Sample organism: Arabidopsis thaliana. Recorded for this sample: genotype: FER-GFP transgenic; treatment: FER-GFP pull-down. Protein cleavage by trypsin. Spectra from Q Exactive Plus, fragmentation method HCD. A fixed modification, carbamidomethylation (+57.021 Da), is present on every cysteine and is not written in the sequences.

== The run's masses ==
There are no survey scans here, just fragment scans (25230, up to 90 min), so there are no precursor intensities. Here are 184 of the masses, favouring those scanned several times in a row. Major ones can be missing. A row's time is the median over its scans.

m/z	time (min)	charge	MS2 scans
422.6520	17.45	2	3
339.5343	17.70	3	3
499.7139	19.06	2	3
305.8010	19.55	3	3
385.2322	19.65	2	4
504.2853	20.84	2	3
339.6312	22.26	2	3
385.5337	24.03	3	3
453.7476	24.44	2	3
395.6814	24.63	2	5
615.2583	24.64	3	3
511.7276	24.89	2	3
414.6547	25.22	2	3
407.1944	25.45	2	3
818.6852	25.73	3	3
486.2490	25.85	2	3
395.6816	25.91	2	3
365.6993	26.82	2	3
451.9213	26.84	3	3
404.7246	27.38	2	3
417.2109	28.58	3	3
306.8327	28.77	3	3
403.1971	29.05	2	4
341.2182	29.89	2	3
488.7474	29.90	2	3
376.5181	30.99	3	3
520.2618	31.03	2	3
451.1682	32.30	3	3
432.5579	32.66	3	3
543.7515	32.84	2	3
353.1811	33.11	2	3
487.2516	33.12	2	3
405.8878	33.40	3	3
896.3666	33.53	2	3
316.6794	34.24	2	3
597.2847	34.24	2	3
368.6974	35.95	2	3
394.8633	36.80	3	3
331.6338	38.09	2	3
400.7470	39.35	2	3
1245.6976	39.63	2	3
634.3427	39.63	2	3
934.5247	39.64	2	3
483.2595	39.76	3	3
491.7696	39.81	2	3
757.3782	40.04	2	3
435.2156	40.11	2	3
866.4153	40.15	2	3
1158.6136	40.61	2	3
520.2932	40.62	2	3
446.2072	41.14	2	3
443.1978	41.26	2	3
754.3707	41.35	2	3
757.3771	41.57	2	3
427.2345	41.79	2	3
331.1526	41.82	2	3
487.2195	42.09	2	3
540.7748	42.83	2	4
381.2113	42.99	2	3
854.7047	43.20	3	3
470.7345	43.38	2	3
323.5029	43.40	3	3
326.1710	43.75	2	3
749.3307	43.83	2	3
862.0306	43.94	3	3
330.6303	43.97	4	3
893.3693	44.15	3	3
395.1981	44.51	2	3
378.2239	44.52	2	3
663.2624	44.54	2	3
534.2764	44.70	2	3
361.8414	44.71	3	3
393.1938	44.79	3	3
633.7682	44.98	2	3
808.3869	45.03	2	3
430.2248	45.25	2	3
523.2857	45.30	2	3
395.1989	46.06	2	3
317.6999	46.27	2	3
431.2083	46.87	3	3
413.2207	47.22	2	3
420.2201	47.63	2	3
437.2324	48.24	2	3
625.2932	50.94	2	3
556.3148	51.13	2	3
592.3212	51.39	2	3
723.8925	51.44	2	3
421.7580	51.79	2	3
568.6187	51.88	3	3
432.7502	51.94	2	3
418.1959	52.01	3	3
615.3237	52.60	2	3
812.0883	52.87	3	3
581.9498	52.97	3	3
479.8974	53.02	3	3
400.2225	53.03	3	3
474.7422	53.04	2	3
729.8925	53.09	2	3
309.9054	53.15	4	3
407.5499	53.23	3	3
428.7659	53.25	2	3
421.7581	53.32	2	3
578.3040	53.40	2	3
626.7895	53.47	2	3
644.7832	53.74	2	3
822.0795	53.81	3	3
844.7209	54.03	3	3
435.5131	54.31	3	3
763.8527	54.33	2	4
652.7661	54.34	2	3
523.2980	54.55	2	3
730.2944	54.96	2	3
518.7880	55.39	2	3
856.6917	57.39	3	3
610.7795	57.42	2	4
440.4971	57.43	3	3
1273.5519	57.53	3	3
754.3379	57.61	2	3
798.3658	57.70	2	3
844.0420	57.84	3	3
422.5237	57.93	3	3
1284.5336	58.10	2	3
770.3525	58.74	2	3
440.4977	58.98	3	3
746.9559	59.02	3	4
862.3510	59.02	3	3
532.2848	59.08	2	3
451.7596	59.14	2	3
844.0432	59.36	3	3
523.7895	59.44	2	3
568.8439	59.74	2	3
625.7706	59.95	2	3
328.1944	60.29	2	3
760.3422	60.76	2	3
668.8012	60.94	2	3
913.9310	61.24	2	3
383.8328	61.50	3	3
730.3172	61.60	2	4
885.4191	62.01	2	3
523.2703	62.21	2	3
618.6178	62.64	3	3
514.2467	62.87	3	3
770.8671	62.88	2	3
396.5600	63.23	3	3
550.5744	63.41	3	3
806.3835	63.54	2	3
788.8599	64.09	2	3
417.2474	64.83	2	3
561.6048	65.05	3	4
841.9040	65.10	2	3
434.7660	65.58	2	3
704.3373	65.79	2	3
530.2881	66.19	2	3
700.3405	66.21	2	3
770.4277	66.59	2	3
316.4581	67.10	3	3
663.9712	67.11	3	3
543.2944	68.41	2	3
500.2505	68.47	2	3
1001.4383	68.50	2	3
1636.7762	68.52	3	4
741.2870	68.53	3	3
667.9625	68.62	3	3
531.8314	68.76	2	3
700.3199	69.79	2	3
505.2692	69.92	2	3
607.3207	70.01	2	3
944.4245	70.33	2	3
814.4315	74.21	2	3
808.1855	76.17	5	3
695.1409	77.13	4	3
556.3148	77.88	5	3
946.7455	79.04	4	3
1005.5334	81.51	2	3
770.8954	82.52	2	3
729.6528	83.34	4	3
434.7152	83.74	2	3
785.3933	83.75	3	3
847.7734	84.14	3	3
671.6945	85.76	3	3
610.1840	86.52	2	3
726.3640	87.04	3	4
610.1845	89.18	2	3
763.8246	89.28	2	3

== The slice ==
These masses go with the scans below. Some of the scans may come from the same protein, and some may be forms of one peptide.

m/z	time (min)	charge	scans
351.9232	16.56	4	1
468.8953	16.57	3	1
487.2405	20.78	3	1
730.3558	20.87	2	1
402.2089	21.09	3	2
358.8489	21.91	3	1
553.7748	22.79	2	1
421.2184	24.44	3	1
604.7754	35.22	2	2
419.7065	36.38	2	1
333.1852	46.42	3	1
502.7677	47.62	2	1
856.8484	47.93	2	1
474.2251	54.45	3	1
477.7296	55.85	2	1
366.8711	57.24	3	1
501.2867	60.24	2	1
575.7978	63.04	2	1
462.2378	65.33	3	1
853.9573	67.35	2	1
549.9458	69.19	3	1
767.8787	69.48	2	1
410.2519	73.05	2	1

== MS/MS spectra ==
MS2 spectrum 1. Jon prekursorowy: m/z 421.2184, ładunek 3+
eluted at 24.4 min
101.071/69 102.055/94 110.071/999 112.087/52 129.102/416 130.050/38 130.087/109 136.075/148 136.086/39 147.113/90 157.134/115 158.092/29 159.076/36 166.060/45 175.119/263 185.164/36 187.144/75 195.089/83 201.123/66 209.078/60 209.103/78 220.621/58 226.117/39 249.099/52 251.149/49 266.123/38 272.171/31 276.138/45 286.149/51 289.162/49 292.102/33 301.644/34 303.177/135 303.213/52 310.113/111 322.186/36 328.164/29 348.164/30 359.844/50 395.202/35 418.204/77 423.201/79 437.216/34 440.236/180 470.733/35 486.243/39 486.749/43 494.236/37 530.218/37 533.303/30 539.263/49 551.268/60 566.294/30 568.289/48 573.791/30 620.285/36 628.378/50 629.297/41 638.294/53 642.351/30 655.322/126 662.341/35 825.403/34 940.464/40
Top candidate: ALHGDISQHQR (99%)
Protein: DEAD-box ATP-dependent RNA helicase 3, chloroplastic (RH3, Q8L7S8)
Peaks accounted for:
101.071/69 [imm(Q)] 102.055/94 [none] 110.071/999 [imm(H)] 112.087/52 [imm(R-NH3)] 129.102/416 [none] 130.050/38 [none] 130.087/109 [none] 136.075/148 [none] 136.086/39 [none] 147.113/90 [none] 157.134/115 [a2] 158.092/29 [y1-NH3] 159.076/36 [none] 166.060/45 [none] 175.119/263 [y1] 185.164/36 [none] 187.144/75 [none] 195.089/83 [int HG] 201.123/66 [int IS] 209.078/60 [none] 209.103/78 [none] 220.621/58 [y3^2] 226.117/39 [none] 249.099/52 [none] 251.149/49 [int LH] 266.123/38 [int QH] 272.171/31 [none] 276.138/45 [y4-NH3^2] 286.149/51 [y2-NH3] 289.162/49 [none] 292.102/33 [none] 301.644/34 [none] 303.177/135 [y2] 303.213/52 [none] 310.113/111 [int HGD] 322.186/36 [b3] 328.164/29 [y5^2] 348.164/30 [none] 359.844/50 [y9^3] 395.202/35 [none] 418.204/77 [none] 423.201/79 [int LHGD] 437.216/34 [none] 440.236/180 [y3] 470.733/35 [y8^2] 486.243/39 [none] 486.749/43 [none] 494.236/37 [b5] 530.218/37 [none] 533.303/30 [none] 539.263/49 [y9^2] 551.268/60 [y4-NH3] 566.294/30 [none] 568.289/48 [y4] 573.791/30 [none] 620.285/36 [none] 628.378/50 [none] 629.297/41 [none] 638.294/53 [y5-NH3] 642.351/30 [none] 655.322/126 [y5] 662.341/35 [none] 825.403/34 [none] 940.464/40 [y8]

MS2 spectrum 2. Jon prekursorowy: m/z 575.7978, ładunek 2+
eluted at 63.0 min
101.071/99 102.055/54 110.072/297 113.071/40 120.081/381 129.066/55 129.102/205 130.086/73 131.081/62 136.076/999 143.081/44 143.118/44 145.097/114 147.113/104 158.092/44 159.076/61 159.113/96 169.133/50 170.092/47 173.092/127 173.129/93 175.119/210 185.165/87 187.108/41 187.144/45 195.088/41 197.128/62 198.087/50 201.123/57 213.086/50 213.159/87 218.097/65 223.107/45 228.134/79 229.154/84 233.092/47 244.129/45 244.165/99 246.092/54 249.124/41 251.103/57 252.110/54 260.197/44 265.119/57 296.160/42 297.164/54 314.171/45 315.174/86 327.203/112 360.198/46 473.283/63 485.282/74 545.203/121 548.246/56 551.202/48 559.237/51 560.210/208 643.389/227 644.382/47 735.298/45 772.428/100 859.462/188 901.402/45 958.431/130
Top candidate: GAYSEGLLNAR (99%)
Protein: hypothetical protein (AN1_LOCUS6189, A0A654EN28)
Peaks accounted for:
101.071/99 [a2] 102.055/54 [imm(E)] 110.072/297 [none] 113.071/40 [none] 120.081/381 [none] 129.066/55 [b2] 129.102/205 [none] 130.086/73 [none] 131.081/62 [none] 136.076/999 [imm(Y)] 143.081/44 [none] 143.118/44 [none] 145.097/114 [none] 147.113/104 [none] 158.092/44 [y1-NH3] 159.076/61 [none] 159.113/96 [none] 169.133/50 [none] 170.092/47 [none] 173.092/127 [none] 173.129/93 [none] 175.119/210 [y1] 185.165/87 [none] 187.108/41 [none] 187.144/45 [none] 195.088/41 [none] 197.128/62 [none] 198.087/50 [none] 201.123/57 [none] 213.086/50 [none] 213.159/87 [none] 218.097/65 [none] 223.107/45 [none] 228.134/79 [none] 229.154/84 [none] 233.092/47 [none] 244.129/45 [none] 244.165/99 [none] 246.092/54 [none] 249.124/41 [none] 251.103/57 [none] 252.110/54 [none] 260.197/44 [none] 265.119/57 [none] 296.160/42 [none] 297.164/54 [none] 314.171/45 [none] 315.174/86 [none] 327.203/112 [none] 360.198/46 [y3] 473.283/63 [y4] 485.282/74 [none] 545.203/121 [none] 548.246/56 [none] 551.202/48 [none] 559.237/51 [none] 560.210/208 [none] 643.389/227 [y6] 644.382/47 [none] 735.298/45 [none] 772.428/100 [y7] 859.462/188 [y8] 901.402/45 [none] 958.431/130 [none]

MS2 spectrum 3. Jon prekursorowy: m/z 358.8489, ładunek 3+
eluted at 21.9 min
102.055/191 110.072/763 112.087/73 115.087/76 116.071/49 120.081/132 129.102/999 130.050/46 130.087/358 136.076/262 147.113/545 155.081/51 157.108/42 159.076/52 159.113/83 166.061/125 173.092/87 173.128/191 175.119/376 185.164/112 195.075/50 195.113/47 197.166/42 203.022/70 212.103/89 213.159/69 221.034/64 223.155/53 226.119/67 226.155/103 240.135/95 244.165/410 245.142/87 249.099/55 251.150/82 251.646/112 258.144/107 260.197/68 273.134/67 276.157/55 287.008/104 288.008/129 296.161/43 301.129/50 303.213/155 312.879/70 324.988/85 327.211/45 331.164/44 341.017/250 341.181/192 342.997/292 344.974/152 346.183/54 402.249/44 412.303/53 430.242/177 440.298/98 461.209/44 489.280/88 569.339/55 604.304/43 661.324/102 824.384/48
Top candidate: IHYGDGEKR (85%)
Protein: Large ribosomal subunit protein uL2cz/uL2cy (rpl2-A, P56791)
Peaks accounted for:
102.055/191 [imm(E)] 110.072/763 [imm(H)] 112.087/73 [imm(R-NH3)] 115.087/76 [none] 116.071/49 [none] 120.081/132 [none] 129.102/999 [none] 130.050/46 [none] 130.087/358 [none] 136.076/262 [imm(Y)] 147.113/545 [none] 155.081/51 [none] 157.108/42 [y1-H2O] 159.076/52 [none] 159.113/83 [none] 166.061/125 [none] 173.092/87 [none] 173.128/191 [none] 175.119/376 [y1] 185.164/112 [none] 195.075/50 [none] 195.113/47 [none] 197.166/42 [none] 203.022/70 [none] 212.103/89 [none] 213.159/69 [none] 221.034/64 [none] 223.155/53 [a2] 226.119/67 [none] 226.155/103 [none] 240.135/95 [none] 244.165/410 [none] 245.142/87 [y4^2] 249.099/55 [none] 251.150/82 [b2] 251.646/112 [none] 258.144/107 [none] 260.197/68 [none] 273.134/67 [none] 276.157/55 [none] 287.008/104 [none] 288.008/129 [none] 296.161/43 [none] 301.129/50 [none] 303.213/155 [y2] 312.879/70 [none] 324.988/85 [none] 327.211/45 [none] 331.164/44 [y6^2] 341.017/250 [none] 341.181/192 [none] 342.997/292 [none] 344.974/152 [none] 346.183/54 [none] 402.249/44 [none] 412.303/53 [none] 430.242/177 [none] 440.298/98 [none] 461.209/44 [none] 489.280/88 [y4] 569.339/55 [none] 604.304/43 [y5] 661.324/102 [y6] 824.384/48 [y7]

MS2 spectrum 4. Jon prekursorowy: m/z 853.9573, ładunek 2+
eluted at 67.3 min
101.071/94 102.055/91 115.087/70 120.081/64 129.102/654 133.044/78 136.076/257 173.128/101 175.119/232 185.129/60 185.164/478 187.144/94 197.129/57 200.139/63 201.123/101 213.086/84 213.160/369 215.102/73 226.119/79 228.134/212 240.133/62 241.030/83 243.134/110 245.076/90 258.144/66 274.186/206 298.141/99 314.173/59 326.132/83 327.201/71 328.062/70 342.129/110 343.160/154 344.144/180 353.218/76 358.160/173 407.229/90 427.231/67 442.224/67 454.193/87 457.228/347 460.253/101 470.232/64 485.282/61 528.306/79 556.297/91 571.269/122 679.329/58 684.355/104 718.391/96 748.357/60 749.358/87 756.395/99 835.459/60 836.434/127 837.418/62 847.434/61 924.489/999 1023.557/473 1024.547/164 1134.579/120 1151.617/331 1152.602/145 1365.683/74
Top candidate: VIEDVQVAPPQAGEVR (99%)
Protein: Alcohol dehydrogenase class-3 (ADH2, Q96533)
Peaks accounted for:
101.071/94 [imm(Q)] 102.055/91 [imm(E)] 115.087/70 [none] 120.081/64 [none] 129.102/654 [none] 133.044/78 [none] 136.076/257 [none] 173.128/101 [none] 175.119/232 [y1] 185.129/60 [none] 185.164/478 [a2] 187.144/94 [none] 197.129/57 [none] 200.139/63 [int VQ-CO] 201.123/101 [none] 213.086/84 [none] 213.160/369 [b2] 215.102/73 [int DV] 226.119/79 [int PQ] 228.134/212 [int VQ] 240.133/62 [none] 241.030/83 [none] 243.134/110 [int IE] 245.076/90 [int ED] 258.144/66 [none] 274.186/206 [y2] 298.141/99 [none] 314.173/59 [none] 326.132/83 [int EDV-H2O] 327.201/71 [int VQV] 328.062/70 [none] 342.129/110 [none] 343.160/154 [int DVQ] 344.144/180 [int EDV] 353.218/76 [none] 358.160/173 [int IED] 407.229/90 [none] 427.231/67 [y8^2] 442.224/67 [none] 454.193/87 [none] 457.228/347 [b4] 460.253/101 [y4] 470.232/64 [none] 485.282/61 [none] 528.306/79 [a5] 556.297/91 [b5] 571.269/122 [none] 679.329/58 [none] 684.355/104 [b6] 718.391/96 [none] 748.357/60 [none] 749.358/87 [none] 756.395/99 [y7] 835.459/60 [none] 836.434/127 [none] 837.418/62 [none] 847.434/61 [none] 924.489/999 [y9] 1023.557/473 [y10] 1024.547/164 [none] 1134.579/120 [y11-NH3] 1151.617/331 [y11] 1152.602/145 [none] 1365.683/74 [none]

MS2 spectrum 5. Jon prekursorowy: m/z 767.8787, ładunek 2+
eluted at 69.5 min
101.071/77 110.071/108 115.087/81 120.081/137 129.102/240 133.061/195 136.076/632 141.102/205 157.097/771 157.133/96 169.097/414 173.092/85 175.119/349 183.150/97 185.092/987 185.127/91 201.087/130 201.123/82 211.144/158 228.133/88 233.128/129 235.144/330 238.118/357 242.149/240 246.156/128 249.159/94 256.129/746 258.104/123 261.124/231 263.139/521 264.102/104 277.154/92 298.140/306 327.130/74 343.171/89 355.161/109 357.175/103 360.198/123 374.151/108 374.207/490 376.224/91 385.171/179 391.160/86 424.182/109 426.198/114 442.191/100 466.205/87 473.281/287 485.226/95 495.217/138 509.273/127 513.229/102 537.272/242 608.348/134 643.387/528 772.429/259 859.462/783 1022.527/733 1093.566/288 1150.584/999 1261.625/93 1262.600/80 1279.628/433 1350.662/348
Compared with scan 2, this peptide measures about 384.16 Da heavier. Recurring here: that scan's y1, y3, y4, y6, y7 and y8. Moved by the same mass: that scan's b2 to 513.23 (b6 here).
Top candidate: SPAEGAYSEGLLNAR (99%)
Protein: hypothetical protein (AN1_LOCUS6189, A0A654EN28)
Peaks accounted for:
101.071/77 [none] 110.071/108 [none] 115.087/81 [none] 120.081/137 [none] 129.102/240 [none] 133.061/195 [none] 136.076/632 [imm(Y)] 141.102/205 [int PA-CO] 157.097/771 [a2] 157.133/96 [none] 169.097/414 [int PA] 173.092/85 [int AE-CO] 175.119/349 [y1] 183.150/97 [none] 185.092/987 [b2] 185.127/91 [none] 201.087/130 [int AE] 201.123/82 [none] 211.144/158 [none] 228.133/88 [a3] 233.128/129 [none] 235.144/330 [none] 238.118/357 [b3-H2O] 242.149/240 [none] 246.156/128 [y2] 249.159/94 [none] 256.129/746 [b3] 258.104/123 [none] 261.124/231 [none] 263.139/521 [none] 264.102/104 [none] 277.154/92 [none] 298.140/306 [int PAE] 327.130/74 [none] 343.171/89 [y3-NH3] 355.161/109 [int PAEG] 357.175/103 [a4] 360.198/123 [y3] 374.151/108 [none] 374.207/490 [none] 376.224/91 [none] 385.171/179 [b4] 391.160/86 [none] 424.182/109 [b5-H2O] 426.198/114 [int PAEGA] 442.191/100 [b5] 466.205/87 [none] 473.281/287 [y4] 485.226/95 [none] 495.217/138 [b6-H2O] 509.273/127 [none] 513.229/102 [b6] 537.272/242 [none] 608.348/134 [none] 643.387/528 [y6] 772.429/259 [y7] 859.462/783 [y8] 1022.527/733 [y9] 1093.566/288 [y10] 1150.584/999 [y11] 1261.625/93 [y12-H2O] 1262.600/80 [y12-NH3] 1279.628/433 [y12] 1350.662/348 [y13]

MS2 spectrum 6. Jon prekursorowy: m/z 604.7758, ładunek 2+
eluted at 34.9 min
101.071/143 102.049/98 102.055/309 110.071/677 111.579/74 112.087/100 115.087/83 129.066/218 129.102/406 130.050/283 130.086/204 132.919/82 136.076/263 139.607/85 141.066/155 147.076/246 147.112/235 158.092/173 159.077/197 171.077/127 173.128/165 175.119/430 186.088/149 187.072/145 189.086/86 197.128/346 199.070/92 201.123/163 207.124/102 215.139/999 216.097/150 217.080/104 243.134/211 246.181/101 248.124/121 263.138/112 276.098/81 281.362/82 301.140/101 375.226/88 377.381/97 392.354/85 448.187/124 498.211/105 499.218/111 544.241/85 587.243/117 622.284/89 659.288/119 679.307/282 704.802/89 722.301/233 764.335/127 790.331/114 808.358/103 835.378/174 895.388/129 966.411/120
Top candidate: EIASEGSCEVK (99%)
Protein: At5g12410 (At5g12410, Q94CK1)
Peaks accounted for:
101.071/143 [none] 102.049/98 [none] 102.055/309 [a1] 110.071/677 [none] 111.579/74 [none] 112.087/100 [none] 115.087/83 [none] 129.066/218 [none] 129.102/406 [y1-H2O] 130.050/283 [none] 130.086/204 [y1-NH3] 132.919/82 [none] 136.076/263 [none] 139.607/85 [none] 141.066/155 [none] 147.076/246 [none] 147.112/235 [y1] 158.092/173 [none] 159.077/197 [none] 171.077/127 [none] 173.128/165 [none] 175.119/430 [none] 186.088/149 [none] 187.072/145 [none] 189.086/86 [none] 197.128/346 [none] 199.070/92 [none] 201.123/163 [none] 207.124/102 [none] 215.139/999 [a2] 216.097/150 [none] 217.080/104 [none] 243.134/211 [b2] 246.181/101 [y2] 248.124/121 [none] 263.138/112 [none] 276.098/81 [none] 281.362/82 [none] 301.140/101 [none] 375.226/88 [y3] 377.381/97 [none] 392.354/85 [none] 448.187/124 [y8^2] 498.211/105 [none] 499.218/111 [none] 544.241/85 [none] 587.243/117 [none] 622.284/89 [y5] 659.288/119 [none] 679.307/282 [y6] 704.802/89 [none] 722.301/233 [none] 764.335/127 [none] 790.331/114 [y7-H2O] 808.358/103 [y7] 835.378/174 [none] 895.388/129 [y8] 966.411/120 [y9]

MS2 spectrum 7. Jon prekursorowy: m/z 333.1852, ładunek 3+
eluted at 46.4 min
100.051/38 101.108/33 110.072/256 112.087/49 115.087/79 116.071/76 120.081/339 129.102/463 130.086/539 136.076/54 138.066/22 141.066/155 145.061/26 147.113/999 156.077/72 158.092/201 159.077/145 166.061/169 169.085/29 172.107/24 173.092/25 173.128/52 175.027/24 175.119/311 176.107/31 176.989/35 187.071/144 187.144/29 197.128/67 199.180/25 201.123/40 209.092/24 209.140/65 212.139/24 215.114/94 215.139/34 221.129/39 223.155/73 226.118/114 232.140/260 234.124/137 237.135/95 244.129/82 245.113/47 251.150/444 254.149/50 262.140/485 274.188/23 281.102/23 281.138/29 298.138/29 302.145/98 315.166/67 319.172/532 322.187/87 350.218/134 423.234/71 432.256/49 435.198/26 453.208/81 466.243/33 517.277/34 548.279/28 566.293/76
Top candidate: IHVTDLSGR (99%)
Protein: Small ribosomal subunit protein uS11z (RPS14A, Q9SIH0) (or a close relative)
Peaks accounted for:
100.051/38 [none] 101.108/33 [none] 110.072/256 [imm(H)] 112.087/49 [imm(R-NH3)] 115.087/79 [none] 116.071/76 [none] 120.081/339 [none] 129.102/463 [none] 130.086/539 [none] 136.076/54 [none] 138.066/22 [none] 141.066/155 [none] 145.061/26 [none] 147.113/999 [none] 156.077/72 [none] 158.092/201 [y1-NH3] 159.077/145 [none] 166.061/169 [none] 169.085/29 [none] 172.107/24 [none] 173.092/25 [none] 173.128/52 [none] 175.027/24 [none] 175.119/311 [y1] 176.107/31 [none] 176.989/35 [none] 187.071/144 [none] 187.144/29 [none] 197.128/67 [none] 199.180/25 [none] 201.123/40 [none] 209.092/24 [none] 209.140/65 [none] 212.139/24 [none] 215.114/94 [y2-NH3] 215.139/34 [none] 221.129/39 [none] 223.155/73 [a2] 226.118/114 [none] 232.140/260 [y2] 234.124/137 [none] 237.135/95 [none] 244.129/82 [none] 245.113/47 [none] 251.150/444 [b2] 254.149/50 [none] 262.140/485 [none] 274.188/23 [none] 281.102/23 [none] 281.138/29 [none] 298.138/29 [none] 302.145/98 [y3-NH3] 315.166/67 [none] 319.172/532 [y3] 322.187/87 [none] 350.218/134 [b3] 423.234/71 [none] 432.256/49 [y4] 435.198/26 [none] 453.208/81 [int HVTD] 466.243/33 [none] 517.277/34 [none] 548.279/28 [b5-H2O] 566.293/76 [b5]

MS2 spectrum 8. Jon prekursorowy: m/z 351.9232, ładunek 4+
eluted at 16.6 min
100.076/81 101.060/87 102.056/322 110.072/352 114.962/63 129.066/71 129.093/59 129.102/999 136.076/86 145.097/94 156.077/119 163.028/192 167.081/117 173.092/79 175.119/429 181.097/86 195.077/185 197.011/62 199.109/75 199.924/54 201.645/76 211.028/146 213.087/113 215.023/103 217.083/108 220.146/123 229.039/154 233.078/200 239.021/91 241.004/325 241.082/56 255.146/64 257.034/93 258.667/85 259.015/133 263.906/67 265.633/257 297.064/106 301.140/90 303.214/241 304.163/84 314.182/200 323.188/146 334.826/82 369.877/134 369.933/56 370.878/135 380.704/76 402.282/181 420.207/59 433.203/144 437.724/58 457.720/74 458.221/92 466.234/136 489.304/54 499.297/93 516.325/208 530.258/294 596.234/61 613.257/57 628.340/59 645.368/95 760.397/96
Top candidate: EESKGNDENVKR (99%)
Protein: 14-3-3-like protein GF14 epsilon (GRF10, P48347)
Peaks accounted for:
100.076/81 [none] 101.060/87 [none] 102.056/322 [a1] 110.072/352 [none] 114.962/63 [none] 129.066/71 [none] 129.093/59 [none] 129.102/999 [none] 136.076/86 [none] 145.097/94 [none] 156.077/119 [none] 163.028/192 [none] 167.081/117 [none] 173.092/79 [none] 175.119/429 [y1] 181.097/86 [none] 195.077/185 [none] 197.011/62 [none] 199.109/75 [none] 199.924/54 [none] 201.645/76 [y3^2] 211.028/146 [none] 213.087/113 [none] 215.023/103 [none] 217.083/108 [none] 220.146/123 [none] 229.039/154 [none] 233.078/200 [none] 239.021/91 [none] 241.004/325 [none] 241.082/56 [b2-H2O] 255.146/64 [none] 257.034/93 [none] 258.667/85 [y4^2] 259.015/133 [none] 263.906/67 [none] 265.633/257 [none] 297.064/106 [none] 301.140/90 [none] 303.214/241 [y2] 304.163/84 [none] 314.182/200 [y5-H2O^2] 323.188/146 [y5^2] 334.826/82 [none] 369.877/134 [none] 369.933/56 [none] 370.878/135 [none] 380.704/76 [y6^2] 402.282/181 [y3] 420.207/59 [none] 433.203/144 [none] 437.724/58 [y7^2] 457.720/74 [y8-NH3^2] 458.221/92 [none] 466.234/136 [y8^2] 489.304/54 [none] 499.297/93 [y4-NH3] 516.325/208 [y4] 530.258/294 [none] 596.234/61 [none] 613.257/57 [none] 628.340/59 [y5-NH3] 645.368/95 [y5] 760.397/96 [y6]

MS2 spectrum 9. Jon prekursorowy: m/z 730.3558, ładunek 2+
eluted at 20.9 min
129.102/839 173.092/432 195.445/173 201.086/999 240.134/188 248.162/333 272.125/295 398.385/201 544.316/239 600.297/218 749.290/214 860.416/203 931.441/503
Top candidate: AEAEKADNSGPAATK (90%)
Protein: Small ribosomal subunit protein RACK1z (RACK1A, O24456)
Peaks accounted for:
129.102/839 [y1-H2O] 173.092/432 [a2] 195.445/173 [none] 201.086/999 [b2] 240.134/188 [int PAA] 248.162/333 [y2] 272.125/295 [b3] 398.385/201 [none] 544.316/239 [y6] 600.297/218 [b6] 749.290/214 [none] 860.416/203 [y9] 931.441/503 [y10]

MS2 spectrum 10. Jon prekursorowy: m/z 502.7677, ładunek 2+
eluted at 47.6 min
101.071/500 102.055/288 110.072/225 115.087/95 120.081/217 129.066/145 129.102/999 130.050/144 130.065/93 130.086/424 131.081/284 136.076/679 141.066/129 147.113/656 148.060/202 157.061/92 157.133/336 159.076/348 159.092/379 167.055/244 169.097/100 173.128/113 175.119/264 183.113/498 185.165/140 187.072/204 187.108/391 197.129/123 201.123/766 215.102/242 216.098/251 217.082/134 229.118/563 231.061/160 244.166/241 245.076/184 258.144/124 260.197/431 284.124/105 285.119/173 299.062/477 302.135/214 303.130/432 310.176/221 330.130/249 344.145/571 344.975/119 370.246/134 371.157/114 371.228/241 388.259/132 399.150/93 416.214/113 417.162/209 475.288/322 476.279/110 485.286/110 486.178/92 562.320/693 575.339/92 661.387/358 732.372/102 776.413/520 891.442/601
Top candidate: IDDVSSQLK (99%)
Protein: hypothetical protein (AT9943_LOCUS3095, A0A7G2DYR0)
Peaks accounted for:
101.071/500 [imm(Q)] 102.055/288 [none] 110.072/225 [none] 115.087/95 [none] 120.081/217 [none] 129.066/145 [none] 129.102/999 [y1-H2O] 130.050/144 [none] 130.065/93 [none] 130.086/424 [y1-NH3] 131.081/284 [none] 136.076/679 [none] 141.066/129 [none] 147.113/656 [y1] 148.060/202 [none] 157.061/92 [none] 157.133/336 [none] 159.076/348 [none] 159.092/379 [none] 167.055/244 [none] 169.097/100 [none] 173.128/113 [none] 175.119/264 [none] 183.113/498 [none] 185.165/140 [none] 187.072/204 [none] 187.108/391 [none] 197.129/123 [none] 201.123/766 [a2] 215.102/242 [none] 216.098/251 [none] 217.082/134 [none] 229.118/563 [b2] 231.061/160 [none] 244.166/241 [none] 245.076/184 [none] 258.144/124 [none] 260.197/431 [y2] 284.124/105 [int DVS-H2O] 285.119/173 [int SSQ-H2O] 299.062/477 [none] 302.135/214 [int DVS] 303.130/432 [int SSQ] 310.176/221 [none] 330.130/249 [int DDV] 344.145/571 [b3] 344.975/119 [none] 370.246/134 [y3-H2O] 371.157/114 [none] 371.228/241 [y3-NH3] 388.259/132 [y3] 399.150/93 [none] 416.214/113 [int SSQL] 417.162/209 [int DDVS] 475.288/322 [y4] 476.279/110 [none] 485.286/110 [none] 486.178/92 [none] 562.320/693 [y5] 575.339/92 [none] 661.387/358 [y6] 732.372/102 [none] 776.413/520 [y7] 891.442/601 [y8]

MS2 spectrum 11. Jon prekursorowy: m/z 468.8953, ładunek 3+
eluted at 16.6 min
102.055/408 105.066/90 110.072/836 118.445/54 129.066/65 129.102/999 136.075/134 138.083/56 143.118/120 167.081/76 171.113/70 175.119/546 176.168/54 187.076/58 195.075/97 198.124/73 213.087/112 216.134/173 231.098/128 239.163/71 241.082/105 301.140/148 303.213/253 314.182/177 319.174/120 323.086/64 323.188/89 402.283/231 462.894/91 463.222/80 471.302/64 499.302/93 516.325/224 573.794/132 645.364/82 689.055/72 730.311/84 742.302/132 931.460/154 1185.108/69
Same neutral mass as scan 8, in a different charge state and at about the same time. Shared peaks include that scan's y1, y2, y3, y4, y5 and y5^2.
Top candidate: EESKGNDENVKR (99%)
Protein: 14-3-3-like protein GF14 epsilon (GRF10, P48347)
Peaks accounted for:
102.055/408 [a1] 105.066/90 [none] 110.072/836 [none] 118.445/54 [none] 129.066/65 [none] 129.102/999 [none] 136.075/134 [none] 138.083/56 [none] 143.118/120 [none] 167.081/76 [none] 171.113/70 [none] 175.119/546 [y1] 176.168/54 [none] 187.076/58 [none] 195.075/97 [none] 198.124/73 [int SK-H2O] 213.087/112 [none] 216.134/173 [int SK] 231.098/128 [a2] 239.163/71 [none] 241.082/105 [b2-H2O] 301.140/148 [none] 303.213/253 [y2] 314.182/177 [y5-H2O^2] 319.174/120 [none] 323.086/64 [none] 323.188/89 [y5^2] 402.283/231 [y3] 462.894/91 [precursor-H2O^3] 463.222/80 [precursor-NH3^3] 471.302/64 [none] 499.302/93 [y4-NH3] 516.325/224 [y4] 573.794/132 [y10^2] 645.364/82 [y5] 689.055/72 [none] 730.311/84 [none] 742.302/132 [b7-H2O] 931.460/154 [y8] 1185.108/69 [none]

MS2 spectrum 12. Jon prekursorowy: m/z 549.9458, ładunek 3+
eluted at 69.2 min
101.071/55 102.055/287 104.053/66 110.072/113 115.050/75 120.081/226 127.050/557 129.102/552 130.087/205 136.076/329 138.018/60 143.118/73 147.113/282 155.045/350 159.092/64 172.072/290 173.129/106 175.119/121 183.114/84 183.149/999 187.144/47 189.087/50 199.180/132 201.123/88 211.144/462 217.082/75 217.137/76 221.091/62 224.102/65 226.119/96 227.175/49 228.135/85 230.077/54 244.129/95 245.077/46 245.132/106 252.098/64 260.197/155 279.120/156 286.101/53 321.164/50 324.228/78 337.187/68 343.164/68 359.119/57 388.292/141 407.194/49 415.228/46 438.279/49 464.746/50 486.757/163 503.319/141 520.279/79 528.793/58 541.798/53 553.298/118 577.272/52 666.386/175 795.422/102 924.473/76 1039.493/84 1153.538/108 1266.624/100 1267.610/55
Top candidate: GNPILNDEEYDKLK (99%)
Protein: PGR5-like protein 1A, chloroplastic (PGRL1A, Q8H112)
Peaks accounted for:
101.071/55 [none] 102.055/287 [imm(E)] 104.053/66 [none] 110.072/113 [none] 115.050/75 [none] 120.081/226 [none] 127.050/557 [none] 129.102/552 [y1-H2O] 130.087/205 [y1-NH3] 136.076/329 [imm(Y)] 138.018/60 [none] 143.118/73 [none] 147.113/282 [y1] 155.045/350 [b2-NH3] 159.092/64 [none] 172.072/290 [b2] 173.129/106 [none] 175.119/121 [none] 183.114/84 [none] 183.149/999 [none] 187.144/47 [none] 189.087/50 [none] 199.180/132 [none] 201.123/88 [none] 211.144/462 [none] 217.082/75 [none] 217.137/76 [none] 221.091/62 [none] 224.102/65 [none] 226.119/96 [none] 227.175/49 [none] 228.135/85 [none] 230.077/54 [none] 244.129/95 [none] 245.077/46 [none] 245.132/106 [none] 252.098/64 [b3-NH3] 260.197/155 [y2] 279.120/156 [none] 286.101/53 [none] 321.164/50 [none] 324.228/78 [int PIL] 337.187/68 [none] 343.164/68 [int LND] 359.119/57 [int NDE] 388.292/141 [y3] 407.194/49 [int YDK] 415.228/46 [none] 438.279/49 [none] 464.746/50 [none] 486.757/163 [none] 503.319/141 [y4] 520.279/79 [int YDKL] 528.793/58 [none] 541.798/53 [none] 553.298/118 [int PILND] 577.272/52 [y9^2] 666.386/175 [y5] 795.422/102 [y6] 924.473/76 [y7] 1039.493/84 [y8] 1153.538/108 [y9] 1266.624/100 [y10] 1267.610/55 [none]

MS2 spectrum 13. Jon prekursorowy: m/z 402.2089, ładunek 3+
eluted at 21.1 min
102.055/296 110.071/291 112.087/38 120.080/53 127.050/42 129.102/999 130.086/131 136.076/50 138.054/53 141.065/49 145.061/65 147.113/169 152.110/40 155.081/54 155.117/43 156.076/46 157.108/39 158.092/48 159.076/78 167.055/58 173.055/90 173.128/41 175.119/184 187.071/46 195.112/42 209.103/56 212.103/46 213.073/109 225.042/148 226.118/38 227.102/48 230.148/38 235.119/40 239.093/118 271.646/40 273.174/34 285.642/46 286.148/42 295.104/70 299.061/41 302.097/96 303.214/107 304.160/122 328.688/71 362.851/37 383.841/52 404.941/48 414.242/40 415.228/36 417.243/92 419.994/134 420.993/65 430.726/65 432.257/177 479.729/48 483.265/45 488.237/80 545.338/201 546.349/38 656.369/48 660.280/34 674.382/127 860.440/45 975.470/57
Top candidate: TKDGEELERK (99%)
Protein: Outer envelope protein 80, chloroplastic (OEP80, Q9C5J8)
Peaks accounted for:
102.055/296 [imm(E)] 110.071/291 [none] 112.087/38 [imm(R-NH3)] 120.080/53 [none] 127.050/42 [none] 129.102/999 [y1-H2O] 130.086/131 [y1-NH3] 136.076/50 [none] 138.054/53 [none] 141.065/49 [none] 145.061/65 [none] 147.113/169 [y1] 152.110/40 [y2^2] 155.081/54 [none] 155.117/43 [none] 156.076/46 [none] 157.108/39 [none] 158.092/48 [none] 159.076/78 [none] 167.055/58 [none] 173.055/90 [none] 173.128/41 [none] 175.119/184 [none] 187.071/46 [none] 195.112/42 [none] 209.103/56 [none] 212.103/46 [none] 213.073/109 [none] 225.042/148 [none] 226.118/38 [none] 227.102/48 [none] 230.148/38 [b2] 235.119/40 [none] 239.093/118 [none] 271.646/40 [none] 273.174/34 [y4^2] 285.642/46 [none] 286.148/42 [none] 295.104/70 [none] 299.061/41 [none] 302.097/96 [int DGE] 303.214/107 [y2] 304.160/122 [none] 328.688/71 [y5-H2O^2] 362.851/37 [none] 383.841/52 [none] 404.941/48 [none] 414.242/40 [y3-H2O] 415.228/36 [y3-NH3] 417.243/92 [none] 419.994/134 [none] 420.993/65 [none] 430.726/65 [y7^2] 432.257/177 [y3] 479.729/48 [y8-NH3^2] 483.265/45 [none] 488.237/80 [y8^2] 545.338/201 [y4] 546.349/38 [none] 656.369/48 [y5-H2O] 660.280/34 [b6] 674.382/127 [y5] 860.440/45 [y7] 975.470/57 [y8]

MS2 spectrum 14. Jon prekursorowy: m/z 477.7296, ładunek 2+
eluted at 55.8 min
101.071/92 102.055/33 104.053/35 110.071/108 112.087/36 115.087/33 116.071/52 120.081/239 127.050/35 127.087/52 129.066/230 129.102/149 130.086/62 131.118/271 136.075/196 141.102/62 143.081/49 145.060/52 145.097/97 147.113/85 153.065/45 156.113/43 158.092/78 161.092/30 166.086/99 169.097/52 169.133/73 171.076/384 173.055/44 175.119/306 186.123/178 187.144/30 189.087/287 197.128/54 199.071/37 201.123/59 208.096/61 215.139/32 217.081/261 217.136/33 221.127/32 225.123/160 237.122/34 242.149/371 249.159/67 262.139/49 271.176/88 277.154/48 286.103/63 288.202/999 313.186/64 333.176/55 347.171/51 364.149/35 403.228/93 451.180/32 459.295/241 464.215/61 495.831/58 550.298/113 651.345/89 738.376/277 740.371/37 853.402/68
Top candidate: TDSTFDLR (99%)
Protein: hypothetical protein (AN1_LOCUS6189, A0A654EN28)
Peaks accounted for:
101.071/92 [none] 102.055/33 [none] 104.053/35 [none] 110.071/108 [none] 112.087/36 [imm(R-NH3)] 115.087/33 [none] 116.071/52 [none] 120.081/239 [imm(F)] 127.050/35 [none] 127.087/52 [none] 129.066/230 [none] 129.102/149 [none] 130.086/62 [none] 131.118/271 [none] 136.075/196 [none] 141.102/62 [none] 143.081/49 [none] 145.060/52 [none] 145.097/97 [none] 147.113/85 [none] 153.065/45 [none] 156.113/43 [none] 158.092/78 [y1-NH3] 161.092/30 [none] 166.086/99 [none] 169.097/52 [none] 169.133/73 [none] 171.076/384 [none] 173.055/44 [none] 175.119/306 [y1] 186.123/178 [none] 187.144/30 [none] 189.087/287 [a2] 197.128/54 [none] 199.071/37 [b2-H2O] 201.123/59 [none] 208.096/61 [none] 215.139/32 [none] 217.081/261 [b2] 217.136/33 [none] 221.127/32 [none] 225.123/160 [none] 237.122/34 [none] 242.149/371 [none] 249.159/67 [none] 262.139/49 [none] 271.176/88 [y2-NH3] 277.154/48 [none] 286.103/63 [b3-H2O] 288.202/999 [y2] 313.186/64 [none] 333.176/55 [none] 347.171/51 [none] 364.149/35 [int TFD] 403.228/93 [y3] 451.180/32 [int DSTF] 459.295/241 [none] 464.215/61 [none] 495.831/58 [none] 550.298/113 [y4] 651.345/89 [y5] 738.376/277 [y6] 740.371/37 [none] 853.402/68 [y7]

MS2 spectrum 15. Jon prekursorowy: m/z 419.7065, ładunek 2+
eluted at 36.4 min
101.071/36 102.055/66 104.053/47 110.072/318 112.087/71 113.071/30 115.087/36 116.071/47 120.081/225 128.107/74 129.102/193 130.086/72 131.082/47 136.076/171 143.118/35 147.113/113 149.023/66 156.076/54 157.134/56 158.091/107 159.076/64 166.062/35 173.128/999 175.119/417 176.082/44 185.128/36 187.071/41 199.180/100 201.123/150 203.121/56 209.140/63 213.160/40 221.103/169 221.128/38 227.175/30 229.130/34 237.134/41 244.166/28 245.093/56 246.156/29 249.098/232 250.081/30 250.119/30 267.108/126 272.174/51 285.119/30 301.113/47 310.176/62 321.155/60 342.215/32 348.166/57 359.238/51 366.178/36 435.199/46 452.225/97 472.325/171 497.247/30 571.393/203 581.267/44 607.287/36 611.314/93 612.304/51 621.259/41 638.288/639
Top candidate: SLGENYR (95%)
Protein: Prohibitin-6, mitochondrial (PHB6, Q9SIL6)
Peaks accounted for:
101.071/36 [none] 102.055/66 [imm(E)] 104.053/47 [none] 110.072/318 [none] 112.087/71 [imm(R-NH3)] 113.071/30 [none] 115.087/36 [none] 116.071/47 [none] 120.081/225 [none] 128.107/74 [none] 129.102/193 [none] 130.086/72 [none] 131.082/47 [none] 136.076/171 [imm(Y)] 143.118/35 [none] 147.113/113 [none] 149.023/66 [none] 156.076/54 [none] 157.134/56 [none] 158.091/107 [y1-NH3] 159.076/64 [int GE-CO] 166.062/35 [none] 173.128/999 [a2] 175.119/417 [y1] 176.082/44 [none] 185.128/36 [none] 187.071/41 [int GE] 199.180/100 [none] 201.123/150 [b2] 203.121/56 [none] 209.140/63 [none] 213.160/40 [none] 221.103/169 [none] 221.128/38 [none] 227.175/30 [none] 229.130/34 [none] 237.134/41 [none] 244.166/28 [none] 245.093/56 [none] 246.156/29 [none] 249.098/232 [none] 250.081/30 [none] 250.119/30 [none] 267.108/126 [none] 272.174/51 [none] 285.119/30 [none] 301.113/47 [int GEN] 310.176/62 [none] 321.155/60 [y2-NH3] 342.215/32 [none] 348.166/57 [none] 359.238/51 [none] 366.178/36 [none] 435.199/46 [y3-NH3] 452.225/97 [y3] 472.325/171 [none] 497.247/30 [none] 571.393/203 [none] 581.267/44 [y4] 607.287/36 [none] 611.314/93 [none] 612.304/51 [none] 621.259/41 [y5-NH3] 638.288/639 [y5]

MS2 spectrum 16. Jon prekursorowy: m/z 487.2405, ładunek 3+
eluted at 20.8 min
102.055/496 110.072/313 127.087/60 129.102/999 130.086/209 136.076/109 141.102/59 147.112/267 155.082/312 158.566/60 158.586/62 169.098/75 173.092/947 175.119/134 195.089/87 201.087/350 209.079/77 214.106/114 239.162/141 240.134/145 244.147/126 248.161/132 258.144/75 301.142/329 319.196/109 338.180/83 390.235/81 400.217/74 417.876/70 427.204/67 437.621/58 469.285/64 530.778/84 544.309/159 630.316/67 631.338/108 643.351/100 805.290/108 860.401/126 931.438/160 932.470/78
Same neutral mass as scan 9, at another charge and at about the same time. Recurring here: that scan's b2, y2, y6, y9 and y10.
Top candidate: AEAEKADNSGPAATK (99%)
Protein: Small ribosomal subunit protein RACK1z (RACK1A, O24456)
Peaks accounted for:
102.055/496 [imm(E)] 110.072/313 [none] 127.087/60 [none] 129.102/999 [y1-H2O] 130.086/209 [y1-NH3] 136.076/109 [none] 141.102/59 [none] 147.112/267 [y1] 155.082/312 [none] 158.566/60 [none] 158.586/62 [none] 169.098/75 [none] 173.092/947 [a2] 175.119/134 [none] 195.089/87 [none] 201.087/350 [b2] 209.079/77 [none] 214.106/114 [none] 239.162/141 [none] 240.134/145 [int PAA] 244.147/126 [y5^2] 248.161/132 [y2] 258.144/75 [none] 301.142/329 [none] 319.196/109 [y3] 338.180/83 [none] 390.235/81 [y4] 400.217/74 [int AEKA] 417.876/70 [none] 427.204/67 [none] 437.621/58 [none] 469.285/64 [y5-H2O] 530.778/84 [none] 544.309/159 [y6] 630.316/67 [y13^2] 631.338/108 [y7] 643.351/100 [none] 805.290/108 [none] 860.401/126 [y9] 931.438/160 [y10] 932.470/78 [none]

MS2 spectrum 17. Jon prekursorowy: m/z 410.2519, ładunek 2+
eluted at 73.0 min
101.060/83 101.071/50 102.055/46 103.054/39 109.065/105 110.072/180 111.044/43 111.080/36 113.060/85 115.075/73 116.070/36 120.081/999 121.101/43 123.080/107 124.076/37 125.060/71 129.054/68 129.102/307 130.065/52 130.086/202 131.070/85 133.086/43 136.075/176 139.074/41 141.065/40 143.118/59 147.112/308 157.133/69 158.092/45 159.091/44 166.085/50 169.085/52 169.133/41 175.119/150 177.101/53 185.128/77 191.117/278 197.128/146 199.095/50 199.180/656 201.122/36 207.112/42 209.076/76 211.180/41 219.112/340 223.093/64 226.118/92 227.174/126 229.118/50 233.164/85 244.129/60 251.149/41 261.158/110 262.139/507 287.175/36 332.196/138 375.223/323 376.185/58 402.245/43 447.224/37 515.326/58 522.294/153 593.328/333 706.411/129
Top candidate: LLAFLDK (95%)
Protein: Alpha-xylosidase 1 (XYL1, Q9S7Y7)
Peaks accounted for:
101.060/83 [none] 101.071/50 [none] 102.055/46 [none] 103.054/39 [none] 109.065/105 [none] 110.072/180 [none] 111.044/43 [none] 111.080/36 [none] 113.060/85 [none] 115.075/73 [none] 116.070/36 [none] 120.081/999 [imm(F)] 121.101/43 [none] 123.080/107 [none] 124.076/37 [none] 125.060/71 [none] 129.054/68 [none] 129.102/307 [y1-H2O] 130.065/52 [none] 130.086/202 [y1-NH3] 131.070/85 [none] 133.086/43 [none] 136.075/176 [none] 139.074/41 [none] 141.065/40 [none] 143.118/59 [none] 147.112/308 [y1] 157.133/69 [int LA-CO] 158.092/45 [none] 159.091/44 [none] 166.085/50 [none] 169.085/52 [none] 169.133/41 [none] 175.119/150 [none] 177.101/53 [none] 185.128/77 [int LA] 191.117/278 [int AF-CO] 197.128/146 [none] 199.095/50 [none] 199.180/656 [a2] 201.122/36 [int LD-CO] 207.112/42 [none] 209.076/76 [none] 211.180/41 [none] 219.112/340 [int AF] 223.093/64 [none] 226.118/92 [none] 227.174/126 [b2] 229.118/50 [int LD] 233.164/85 [int FL-CO] 244.129/60 [y2-H2O] 251.149/41 [none] 261.158/110 [int FL] 262.139/507 [y2] 287.175/36 [none] 332.196/138 [int LAF] 375.223/323 [y3] 376.185/58 [int FLD] 402.245/43 [none] 447.224/37 [int AFLD] 515.326/58 [none] 522.294/153 [y4] 593.328/333 [y5] 706.411/129 [y6]

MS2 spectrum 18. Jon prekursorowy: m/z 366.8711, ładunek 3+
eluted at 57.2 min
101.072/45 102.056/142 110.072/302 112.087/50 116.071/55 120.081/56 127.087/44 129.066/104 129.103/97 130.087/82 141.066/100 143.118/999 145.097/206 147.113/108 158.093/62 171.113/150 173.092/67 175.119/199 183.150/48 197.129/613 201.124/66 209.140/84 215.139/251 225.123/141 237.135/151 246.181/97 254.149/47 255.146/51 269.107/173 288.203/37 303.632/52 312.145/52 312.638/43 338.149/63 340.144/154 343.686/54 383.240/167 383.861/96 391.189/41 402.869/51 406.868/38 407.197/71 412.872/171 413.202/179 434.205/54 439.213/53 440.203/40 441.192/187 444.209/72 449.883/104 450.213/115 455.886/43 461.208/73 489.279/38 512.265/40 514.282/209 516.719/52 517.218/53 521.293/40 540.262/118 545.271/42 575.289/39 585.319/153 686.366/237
Top candidate: ELGITAMHVK (99%)
Protein: Small ribosomal subunit protein uS11z (RPS14A, Q9SIH0) (or a close relative)
Peaks accounted for:
101.072/45 [none] 102.056/142 [a1] 110.072/302 [imm(H)] 112.087/50 [none] 116.071/55 [none] 120.081/56 [none] 127.087/44 [none] 129.066/104 [none] 129.103/97 [y1-H2O] 130.087/82 [y1-NH3] 141.066/100 [none] 143.118/999 [none] 145.097/206 [none] 147.113/108 [y1] 158.093/62 [none] 171.113/150 [none] 173.092/67 [none] 175.119/199 [none] 183.150/48 [none] 197.129/613 [none] 201.124/66 [none] 209.140/84 [none] 215.139/251 [a2] 225.123/141 [b2-H2O] 237.135/151 [none] 246.181/97 [y2] 254.149/47 [none] 255.146/51 [none] 269.107/173 [none] 288.203/37 [none] 303.632/52 [none] 312.145/52 [none] 312.638/43 [none] 338.149/63 [none] 340.144/154 [int AMH] 343.686/54 [y6^2] 383.240/167 [y3] 383.861/96 [none] 391.189/41 [none] 402.869/51 [none] 406.868/38 [none] 407.197/71 [none] 412.872/171 [none] 413.202/179 [none] 434.205/54 [none] 439.213/53 [int AMHV] 440.203/40 [none] 441.192/187 [int TAMH] 444.209/72 [none] 449.883/104 [none] 450.213/115 [none] 455.886/43 [none] 461.208/73 [none] 489.279/38 [none] 512.265/40 [none] 514.282/209 [b5] 516.719/52 [none] 517.218/53 [none] 521.293/40 [none] 540.262/118 [none] 545.271/42 [none] 575.289/39 [none] 585.319/153 [b6] 686.366/237 [y6]

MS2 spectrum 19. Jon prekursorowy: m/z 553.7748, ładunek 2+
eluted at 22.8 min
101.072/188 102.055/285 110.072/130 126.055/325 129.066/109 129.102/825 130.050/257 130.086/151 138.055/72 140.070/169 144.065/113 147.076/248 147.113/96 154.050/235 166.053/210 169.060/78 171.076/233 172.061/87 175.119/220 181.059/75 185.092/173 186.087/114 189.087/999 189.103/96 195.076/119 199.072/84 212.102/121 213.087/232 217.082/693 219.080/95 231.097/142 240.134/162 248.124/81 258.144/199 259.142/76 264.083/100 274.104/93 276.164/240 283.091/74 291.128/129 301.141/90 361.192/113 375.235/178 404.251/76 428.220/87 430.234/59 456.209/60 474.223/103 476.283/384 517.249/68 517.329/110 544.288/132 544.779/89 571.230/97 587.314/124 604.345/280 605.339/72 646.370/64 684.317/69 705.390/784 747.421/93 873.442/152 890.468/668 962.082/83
Top candidate: SEGQTQTVTR (99%)
Protein: hypothetical protein (AXX17_At1g50880, A0A178WKB3)
Peaks accounted for:
101.072/188 [imm(Q)] 102.055/285 [imm(E)] 110.072/130 [none] 126.055/325 [none] 129.066/109 [none] 129.102/825 [none] 130.050/257 [none] 130.086/151 [none] 138.055/72 [none] 140.070/169 [none] 144.065/113 [none] 147.076/248 [none] 147.113/96 [none] 154.050/235 [none] 166.053/210 [none] 169.060/78 [none] 171.076/233 [none] 172.061/87 [none] 175.119/220 [y1] 181.059/75 [none] 185.092/173 [none] 186.087/114 [int GQ] 189.087/999 [a2] 189.103/96 [none] 195.076/119 [none] 199.072/84 [b2-H2O] 212.102/121 [none] 213.087/232 [none] 217.082/693 [b2] 219.080/95 [none] 231.097/142 [none] 240.134/162 [none] 248.124/81 [none] 258.144/199 [none] 259.142/76 [y2-NH3] 264.083/100 [none] 274.104/93 [b3] 276.164/240 [y2] 283.091/74 [none] 291.128/129 [none] 301.141/90 [none] 361.192/113 [none] 375.235/178 [y3] 404.251/76 [none] 428.220/87 [none] 430.234/59 [none] 456.209/60 [none] 474.223/103 [none] 476.283/384 [y4] 517.249/68 [none] 517.329/110 [none] 544.288/132 [none] 544.779/89 [none] 571.230/97 [none] 587.314/124 [y5-NH3] 604.345/280 [y5] 605.339/72 [none] 646.370/64 [none] 684.317/69 [none] 705.390/784 [y6] 747.421/93 [none] 873.442/152 [y8-NH3] 890.468/668 [y8] 962.082/83 [none]

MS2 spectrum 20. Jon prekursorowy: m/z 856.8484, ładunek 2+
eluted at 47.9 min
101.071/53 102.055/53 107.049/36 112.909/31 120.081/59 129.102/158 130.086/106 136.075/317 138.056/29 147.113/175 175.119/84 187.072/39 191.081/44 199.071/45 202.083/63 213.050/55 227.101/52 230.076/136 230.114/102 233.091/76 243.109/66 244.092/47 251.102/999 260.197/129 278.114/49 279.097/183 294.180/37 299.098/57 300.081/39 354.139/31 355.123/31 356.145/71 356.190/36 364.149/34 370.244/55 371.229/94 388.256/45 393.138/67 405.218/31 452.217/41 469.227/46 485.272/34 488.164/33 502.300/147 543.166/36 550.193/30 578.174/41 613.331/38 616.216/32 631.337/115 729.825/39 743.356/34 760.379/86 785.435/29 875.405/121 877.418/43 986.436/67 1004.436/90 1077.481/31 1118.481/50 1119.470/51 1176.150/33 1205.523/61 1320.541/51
Top candidate: DYNDSNEDEENQLK (99%)
Protein: PLAC8 family protein (AN1_LOCUS12417, A0A5S9XAY0)
Peaks accounted for:
101.071/53 [imm(Q)] 102.055/53 [imm(E)] 107.049/36 [none] 112.909/31 [none] 120.081/59 [none] 129.102/158 [y1-H2O] 130.086/106 [y1-NH3] 136.075/317 [imm(Y)] 138.056/29 [none] 147.113/175 [y1] 175.119/84 [none] 187.072/39 [none] 191.081/44 [none] 199.071/45 [none] 202.083/63 [int SN] 213.050/55 [none] 227.101/52 [none] 230.076/136 [int ND] 230.114/102 [none] 233.091/76 [none] 243.109/66 [int NQ] 244.092/47 [int NE] 251.102/999 [a2] 260.197/129 [y2] 278.114/49 [int YN] 279.097/183 [b2] 294.180/37 [none] 299.098/57 [none] 300.081/39 [none] 354.139/31 [none] 355.123/31 [none] 356.145/71 [none] 356.190/36 [int NQL] 364.149/34 [none] 370.244/55 [y3-H2O] 371.229/94 [y3-NH3] 388.256/45 [y3] 393.138/67 [b3] 405.218/31 [none] 452.217/41 [none] 469.227/46 [none] 485.272/34 [y4-NH3] 488.164/33 [none] 502.300/147 [y4] 543.166/36 [none] 550.193/30 [none] 578.174/41 [b5-NH3] 613.331/38 [y5-H2O] 616.216/32 [none] 631.337/115 [y5] 729.825/39 [none] 743.356/34 [y6-NH3] 760.379/86 [y6] 785.435/29 [none] 875.405/121 [y7] 877.418/43 [none] 986.436/67 [y8-H2O] 1004.436/90 [y8] 1077.481/31 [none] 1118.481/50 [y9] 1119.470/51 [none] 1176.150/33 [none] 1205.523/61 [y10] 1320.541/51 [y11]

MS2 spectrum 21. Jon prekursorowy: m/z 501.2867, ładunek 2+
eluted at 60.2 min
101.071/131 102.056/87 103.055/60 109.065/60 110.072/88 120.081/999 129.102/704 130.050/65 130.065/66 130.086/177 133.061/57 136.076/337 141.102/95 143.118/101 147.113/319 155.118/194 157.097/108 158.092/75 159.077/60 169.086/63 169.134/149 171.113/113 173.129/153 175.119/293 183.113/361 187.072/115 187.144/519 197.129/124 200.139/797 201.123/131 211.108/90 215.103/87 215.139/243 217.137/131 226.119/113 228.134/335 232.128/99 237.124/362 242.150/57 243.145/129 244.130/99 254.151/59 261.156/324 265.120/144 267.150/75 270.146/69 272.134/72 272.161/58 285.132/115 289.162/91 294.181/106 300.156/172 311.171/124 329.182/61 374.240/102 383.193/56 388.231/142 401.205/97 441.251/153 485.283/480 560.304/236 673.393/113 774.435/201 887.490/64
Top candidate: NLTLGEINK (99%)
Protein: Alcohol dehydrogenase class-3 (ADH2, Q96533)
Peaks accounted for:
101.071/131 [none] 102.056/87 [imm(E)] 103.055/60 [none] 109.065/60 [none] 110.072/88 [none] 120.081/999 [none] 129.102/704 [y1-H2O] 130.050/65 [none] 130.065/66 [none] 130.086/177 [y1-NH3] 133.061/57 [none] 136.076/337 [none] 141.102/95 [none] 143.118/101 [none] 147.113/319 [y1] 155.118/194 [none] 157.097/108 [none] 158.092/75 [none] 159.077/60 [none] 169.086/63 [none] 169.134/149 [none] 171.113/113 [none] 173.129/153 [none] 175.119/293 [none] 183.113/361 [none] 187.072/115 [none] 187.144/519 [none] 197.129/124 [none] 200.139/797 [a2] 201.123/131 [none] 211.108/90 [b2-NH3] 215.103/87 [none] 215.139/243 [none] 217.137/131 [none] 226.119/113 [none] 228.134/335 [b2] 232.128/99 [none] 237.124/362 [none] 242.150/57 [none] 243.145/129 [y2-H2O] 244.130/99 [y2-NH3] 254.151/59 [int TLG-H2O] 261.156/324 [y2] 265.120/144 [none] 267.150/75 [none] 270.146/69 [none] 272.134/72 [none] 272.161/58 [int TLG] 285.132/115 [none] 289.162/91 [none] 294.181/106 [none] 300.156/172 [int LGE] 311.171/124 [b3-H2O] 329.182/61 [b3] 374.240/102 [y3] 383.193/56 [none] 388.231/142 [none] 401.205/97 [int TLGE] 441.251/153 [none] 485.283/480 [none] 560.304/236 [y5] 673.393/113 [y6] 774.435/201 [y7] 887.490/64 [none]

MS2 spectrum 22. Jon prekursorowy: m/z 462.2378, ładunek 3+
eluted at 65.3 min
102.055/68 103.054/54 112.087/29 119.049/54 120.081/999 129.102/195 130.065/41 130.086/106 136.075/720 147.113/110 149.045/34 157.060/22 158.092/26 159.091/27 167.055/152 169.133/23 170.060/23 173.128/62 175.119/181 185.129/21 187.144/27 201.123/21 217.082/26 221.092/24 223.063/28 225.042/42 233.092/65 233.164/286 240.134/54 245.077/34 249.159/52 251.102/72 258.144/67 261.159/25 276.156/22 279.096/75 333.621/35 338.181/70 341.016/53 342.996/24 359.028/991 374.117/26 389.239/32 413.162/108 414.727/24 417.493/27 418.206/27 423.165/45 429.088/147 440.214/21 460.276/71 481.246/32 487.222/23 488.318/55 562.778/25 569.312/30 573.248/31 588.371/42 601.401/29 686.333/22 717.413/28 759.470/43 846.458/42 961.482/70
Top candidate: FIYDEEKALEK (99%)
Protein: hypothetical protein (AT9943_LOCUS3095, A0A7G2DYR0)
Peaks accounted for:
102.055/68 [imm(E)] 103.054/54 [none] 112.087/29 [none] 119.049/54 [none] 120.081/999 [imm(F)] 129.102/195 [y1-H2O] 130.065/41 [none] 130.086/106 [y1-NH3] 136.075/720 [imm(Y)] 147.113/110 [y1] 149.045/34 [none] 157.060/22 [none] 158.092/26 [none] 159.091/27 [none] 167.055/152 [none] 169.133/23 [none] 170.060/23 [none] 173.128/62 [none] 175.119/181 [none] 185.129/21 [int AL] 187.144/27 [none] 201.123/21 [none] 217.082/26 [int DE-CO] 221.092/24 [none] 223.063/28 [none] 225.042/42 [none] 233.092/65 [none] 233.164/286 [a2] 240.134/54 [none] 245.077/34 [int DE] 249.159/52 [none] 251.102/72 [int YD-CO] 258.144/67 [y2-H2O] 261.159/25 [b2] 276.156/22 [y2] 279.096/75 [int YD] 333.621/35 [none] 338.181/70 [none] 341.016/53 [none] 342.996/24 [none] 359.028/991 [none] 374.117/26 [int DEE] 389.239/32 [y3] 413.162/108 [none] 414.727/24 [y7-H2O^2] 417.493/27 [none] 418.206/27 [none] 423.165/45 [none] 429.088/147 [none] 440.214/21 [none] 460.276/71 [y4] 481.246/32 [y8^2] 487.222/23 [none] 488.318/55 [none] 562.778/25 [y9^2] 569.312/30 [none] 573.248/31 [none] 588.371/42 [y5] 601.401/29 [none] 686.333/22 [none] 717.413/28 [y6] 759.470/43 [none] 846.458/42 [y7] 961.482/70 [y8]

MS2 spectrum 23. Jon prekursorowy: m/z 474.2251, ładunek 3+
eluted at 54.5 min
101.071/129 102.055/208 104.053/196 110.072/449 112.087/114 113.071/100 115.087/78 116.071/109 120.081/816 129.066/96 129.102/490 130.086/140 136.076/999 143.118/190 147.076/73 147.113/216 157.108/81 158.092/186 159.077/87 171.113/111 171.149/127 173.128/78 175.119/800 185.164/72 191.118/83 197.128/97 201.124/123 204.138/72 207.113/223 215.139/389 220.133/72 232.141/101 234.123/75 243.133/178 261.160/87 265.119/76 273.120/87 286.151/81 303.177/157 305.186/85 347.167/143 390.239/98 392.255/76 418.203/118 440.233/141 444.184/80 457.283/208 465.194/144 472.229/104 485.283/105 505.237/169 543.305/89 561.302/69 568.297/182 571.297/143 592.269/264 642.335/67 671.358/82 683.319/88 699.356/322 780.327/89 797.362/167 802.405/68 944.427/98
Top candidate: LEYAFNDQHAGR (99%)
Protein: Outer envelope protein 80, chloroplastic (OEP80, Q9C5J8)
Peaks accounted for:
101.071/129 [imm(Q)] 102.055/208 [imm(E)] 104.053/196 [none] 110.072/449 [imm(H)] 112.087/114 [imm(R-NH3)] 113.071/100 [none] 115.087/78 [none] 116.071/109 [none] 120.081/816 [imm(F)] 129.066/96 [int AG] 129.102/490 [none] 130.086/140 [none] 136.076/999 [imm(Y)] 143.118/190 [none] 147.076/73 [none] 147.113/216 [none] 157.108/81 [y1-H2O] 158.092/186 [y1-NH3] 159.077/87 [none] 171.113/111 [none] 171.149/127 [none] 173.128/78 [none] 175.119/800 [y1] 185.164/72 [none] 191.118/83 [none] 197.128/97 [none] 201.124/123 [none] 204.138/72 [none] 207.113/223 [none] 215.139/389 [a2] 220.133/72 [none] 232.141/101 [y2] 234.123/75 [none] 243.133/178 [b2] 261.160/87 [none] 265.119/76 [none] 273.120/87 [none] 286.151/81 [y3-NH3] 303.177/157 [y3] 305.186/85 [none] 347.167/143 [none] 390.239/98 [none] 392.255/76 [none] 418.203/118 [none] 440.233/141 [y4] 444.184/80 [none] 457.283/208 [none] 465.194/144 [none] 472.229/104 [none] 485.283/105 [none] 505.237/169 [none] 543.305/89 [none] 561.302/69 [none] 568.297/182 [y5] 571.297/143 [none] 592.269/264 [none] 642.335/67 [none] 671.358/82 [none] 683.319/88 [y6] 699.356/322 [none] 780.327/89 [y7-NH3] 797.362/167 [y7] 802.405/68 [none] 944.427/98 [y8]

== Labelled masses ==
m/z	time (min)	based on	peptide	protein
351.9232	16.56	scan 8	EESKGNDENVKR	GRF10
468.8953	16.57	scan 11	EESKGNDENVKR	GRF10
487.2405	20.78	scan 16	AEAEKADNSGPAATK	RACK1A
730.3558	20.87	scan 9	AEAEKADNSGPAATK	RACK1A
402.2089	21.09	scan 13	TKDGEELERK	OEP80
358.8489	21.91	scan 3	IHYGDGEKR	rpl2-A
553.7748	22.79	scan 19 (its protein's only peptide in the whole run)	SEGQTQTVTR	hypothetical protein (A0A178WKB3) (rests on one peptide)
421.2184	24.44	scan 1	ALHGDISQHQR	RH3
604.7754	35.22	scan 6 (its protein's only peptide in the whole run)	EIASEGSCEVK	At5g12410 (Q94CK1) (rests on one peptide)
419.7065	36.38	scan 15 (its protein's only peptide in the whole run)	SLGENYR	PHB6 (rests on one peptide)
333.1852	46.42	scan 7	IHVTDLSGR	RPS14A (or a close relative)
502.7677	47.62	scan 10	IDDVSSQLK	hypothetical protein (A0A7G2DYR0)
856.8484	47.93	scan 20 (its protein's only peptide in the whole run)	DYNDSNEDEENQLK	PLAC8 family protein (A0A5S9XAY0) (rests on one peptide)
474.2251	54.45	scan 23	LEYAFNDQHAGR	OEP80
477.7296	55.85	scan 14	TDSTFDLR	hypothetical protein (A0A654EN28)
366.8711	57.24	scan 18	ELGITAMHVK	RPS14A (or a close relative)
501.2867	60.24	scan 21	NLTLGEINK	ADH2
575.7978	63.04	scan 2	GAYSEGLLNAR	hypothetical protein (A0A654EN28)
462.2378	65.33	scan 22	FIYDEEKALEK	hypothetical protein (A0A7G2DYR0)
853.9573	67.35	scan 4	VIEDVQVAPPQAGEVR	ADH2
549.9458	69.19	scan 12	GNPILNDEEYDKLK	PGRL1A
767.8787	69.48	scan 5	SPAEGAYSEGLLNAR	hypothetical protein (A0A654EN28)
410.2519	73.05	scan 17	LLAFLDK	XYL1

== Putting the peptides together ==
- Scans 2, 5 and 14: 3 peptides of hypothetical protein (AN1_LOCUS6189, A0A654EN28). These scans cover residues 121-135 and 147-154 of its 287 residues.
- Scans 4 and 21: 2 peptides of Alcohol dehydrogenase class-3 (ADH2, Q96533). These scans cover residues 23-38 and 352-360 of its 379 residues.
- Scans 7 and 18: 2 peptides of Small ribosomal subunit protein uS11z (RPS14A, Q9SIH0). These scans cover residues 41-49 and 86-95 of its 150 residues. Each could also come from a close relative.
- Scans 10 and 22: 2 peptides of hypothetical protein (AT9943_LOCUS3095, A0A7G2DYR0). These scans cover residues 210-220 and 236-244 of its 263 residues.
- Scans 13 and 23: 2 peptides of Outer envelope protein 80, chloroplastic (OEP80, Q9C5J8). These scans cover residues 171-180 and 712-723 of its 732 residues.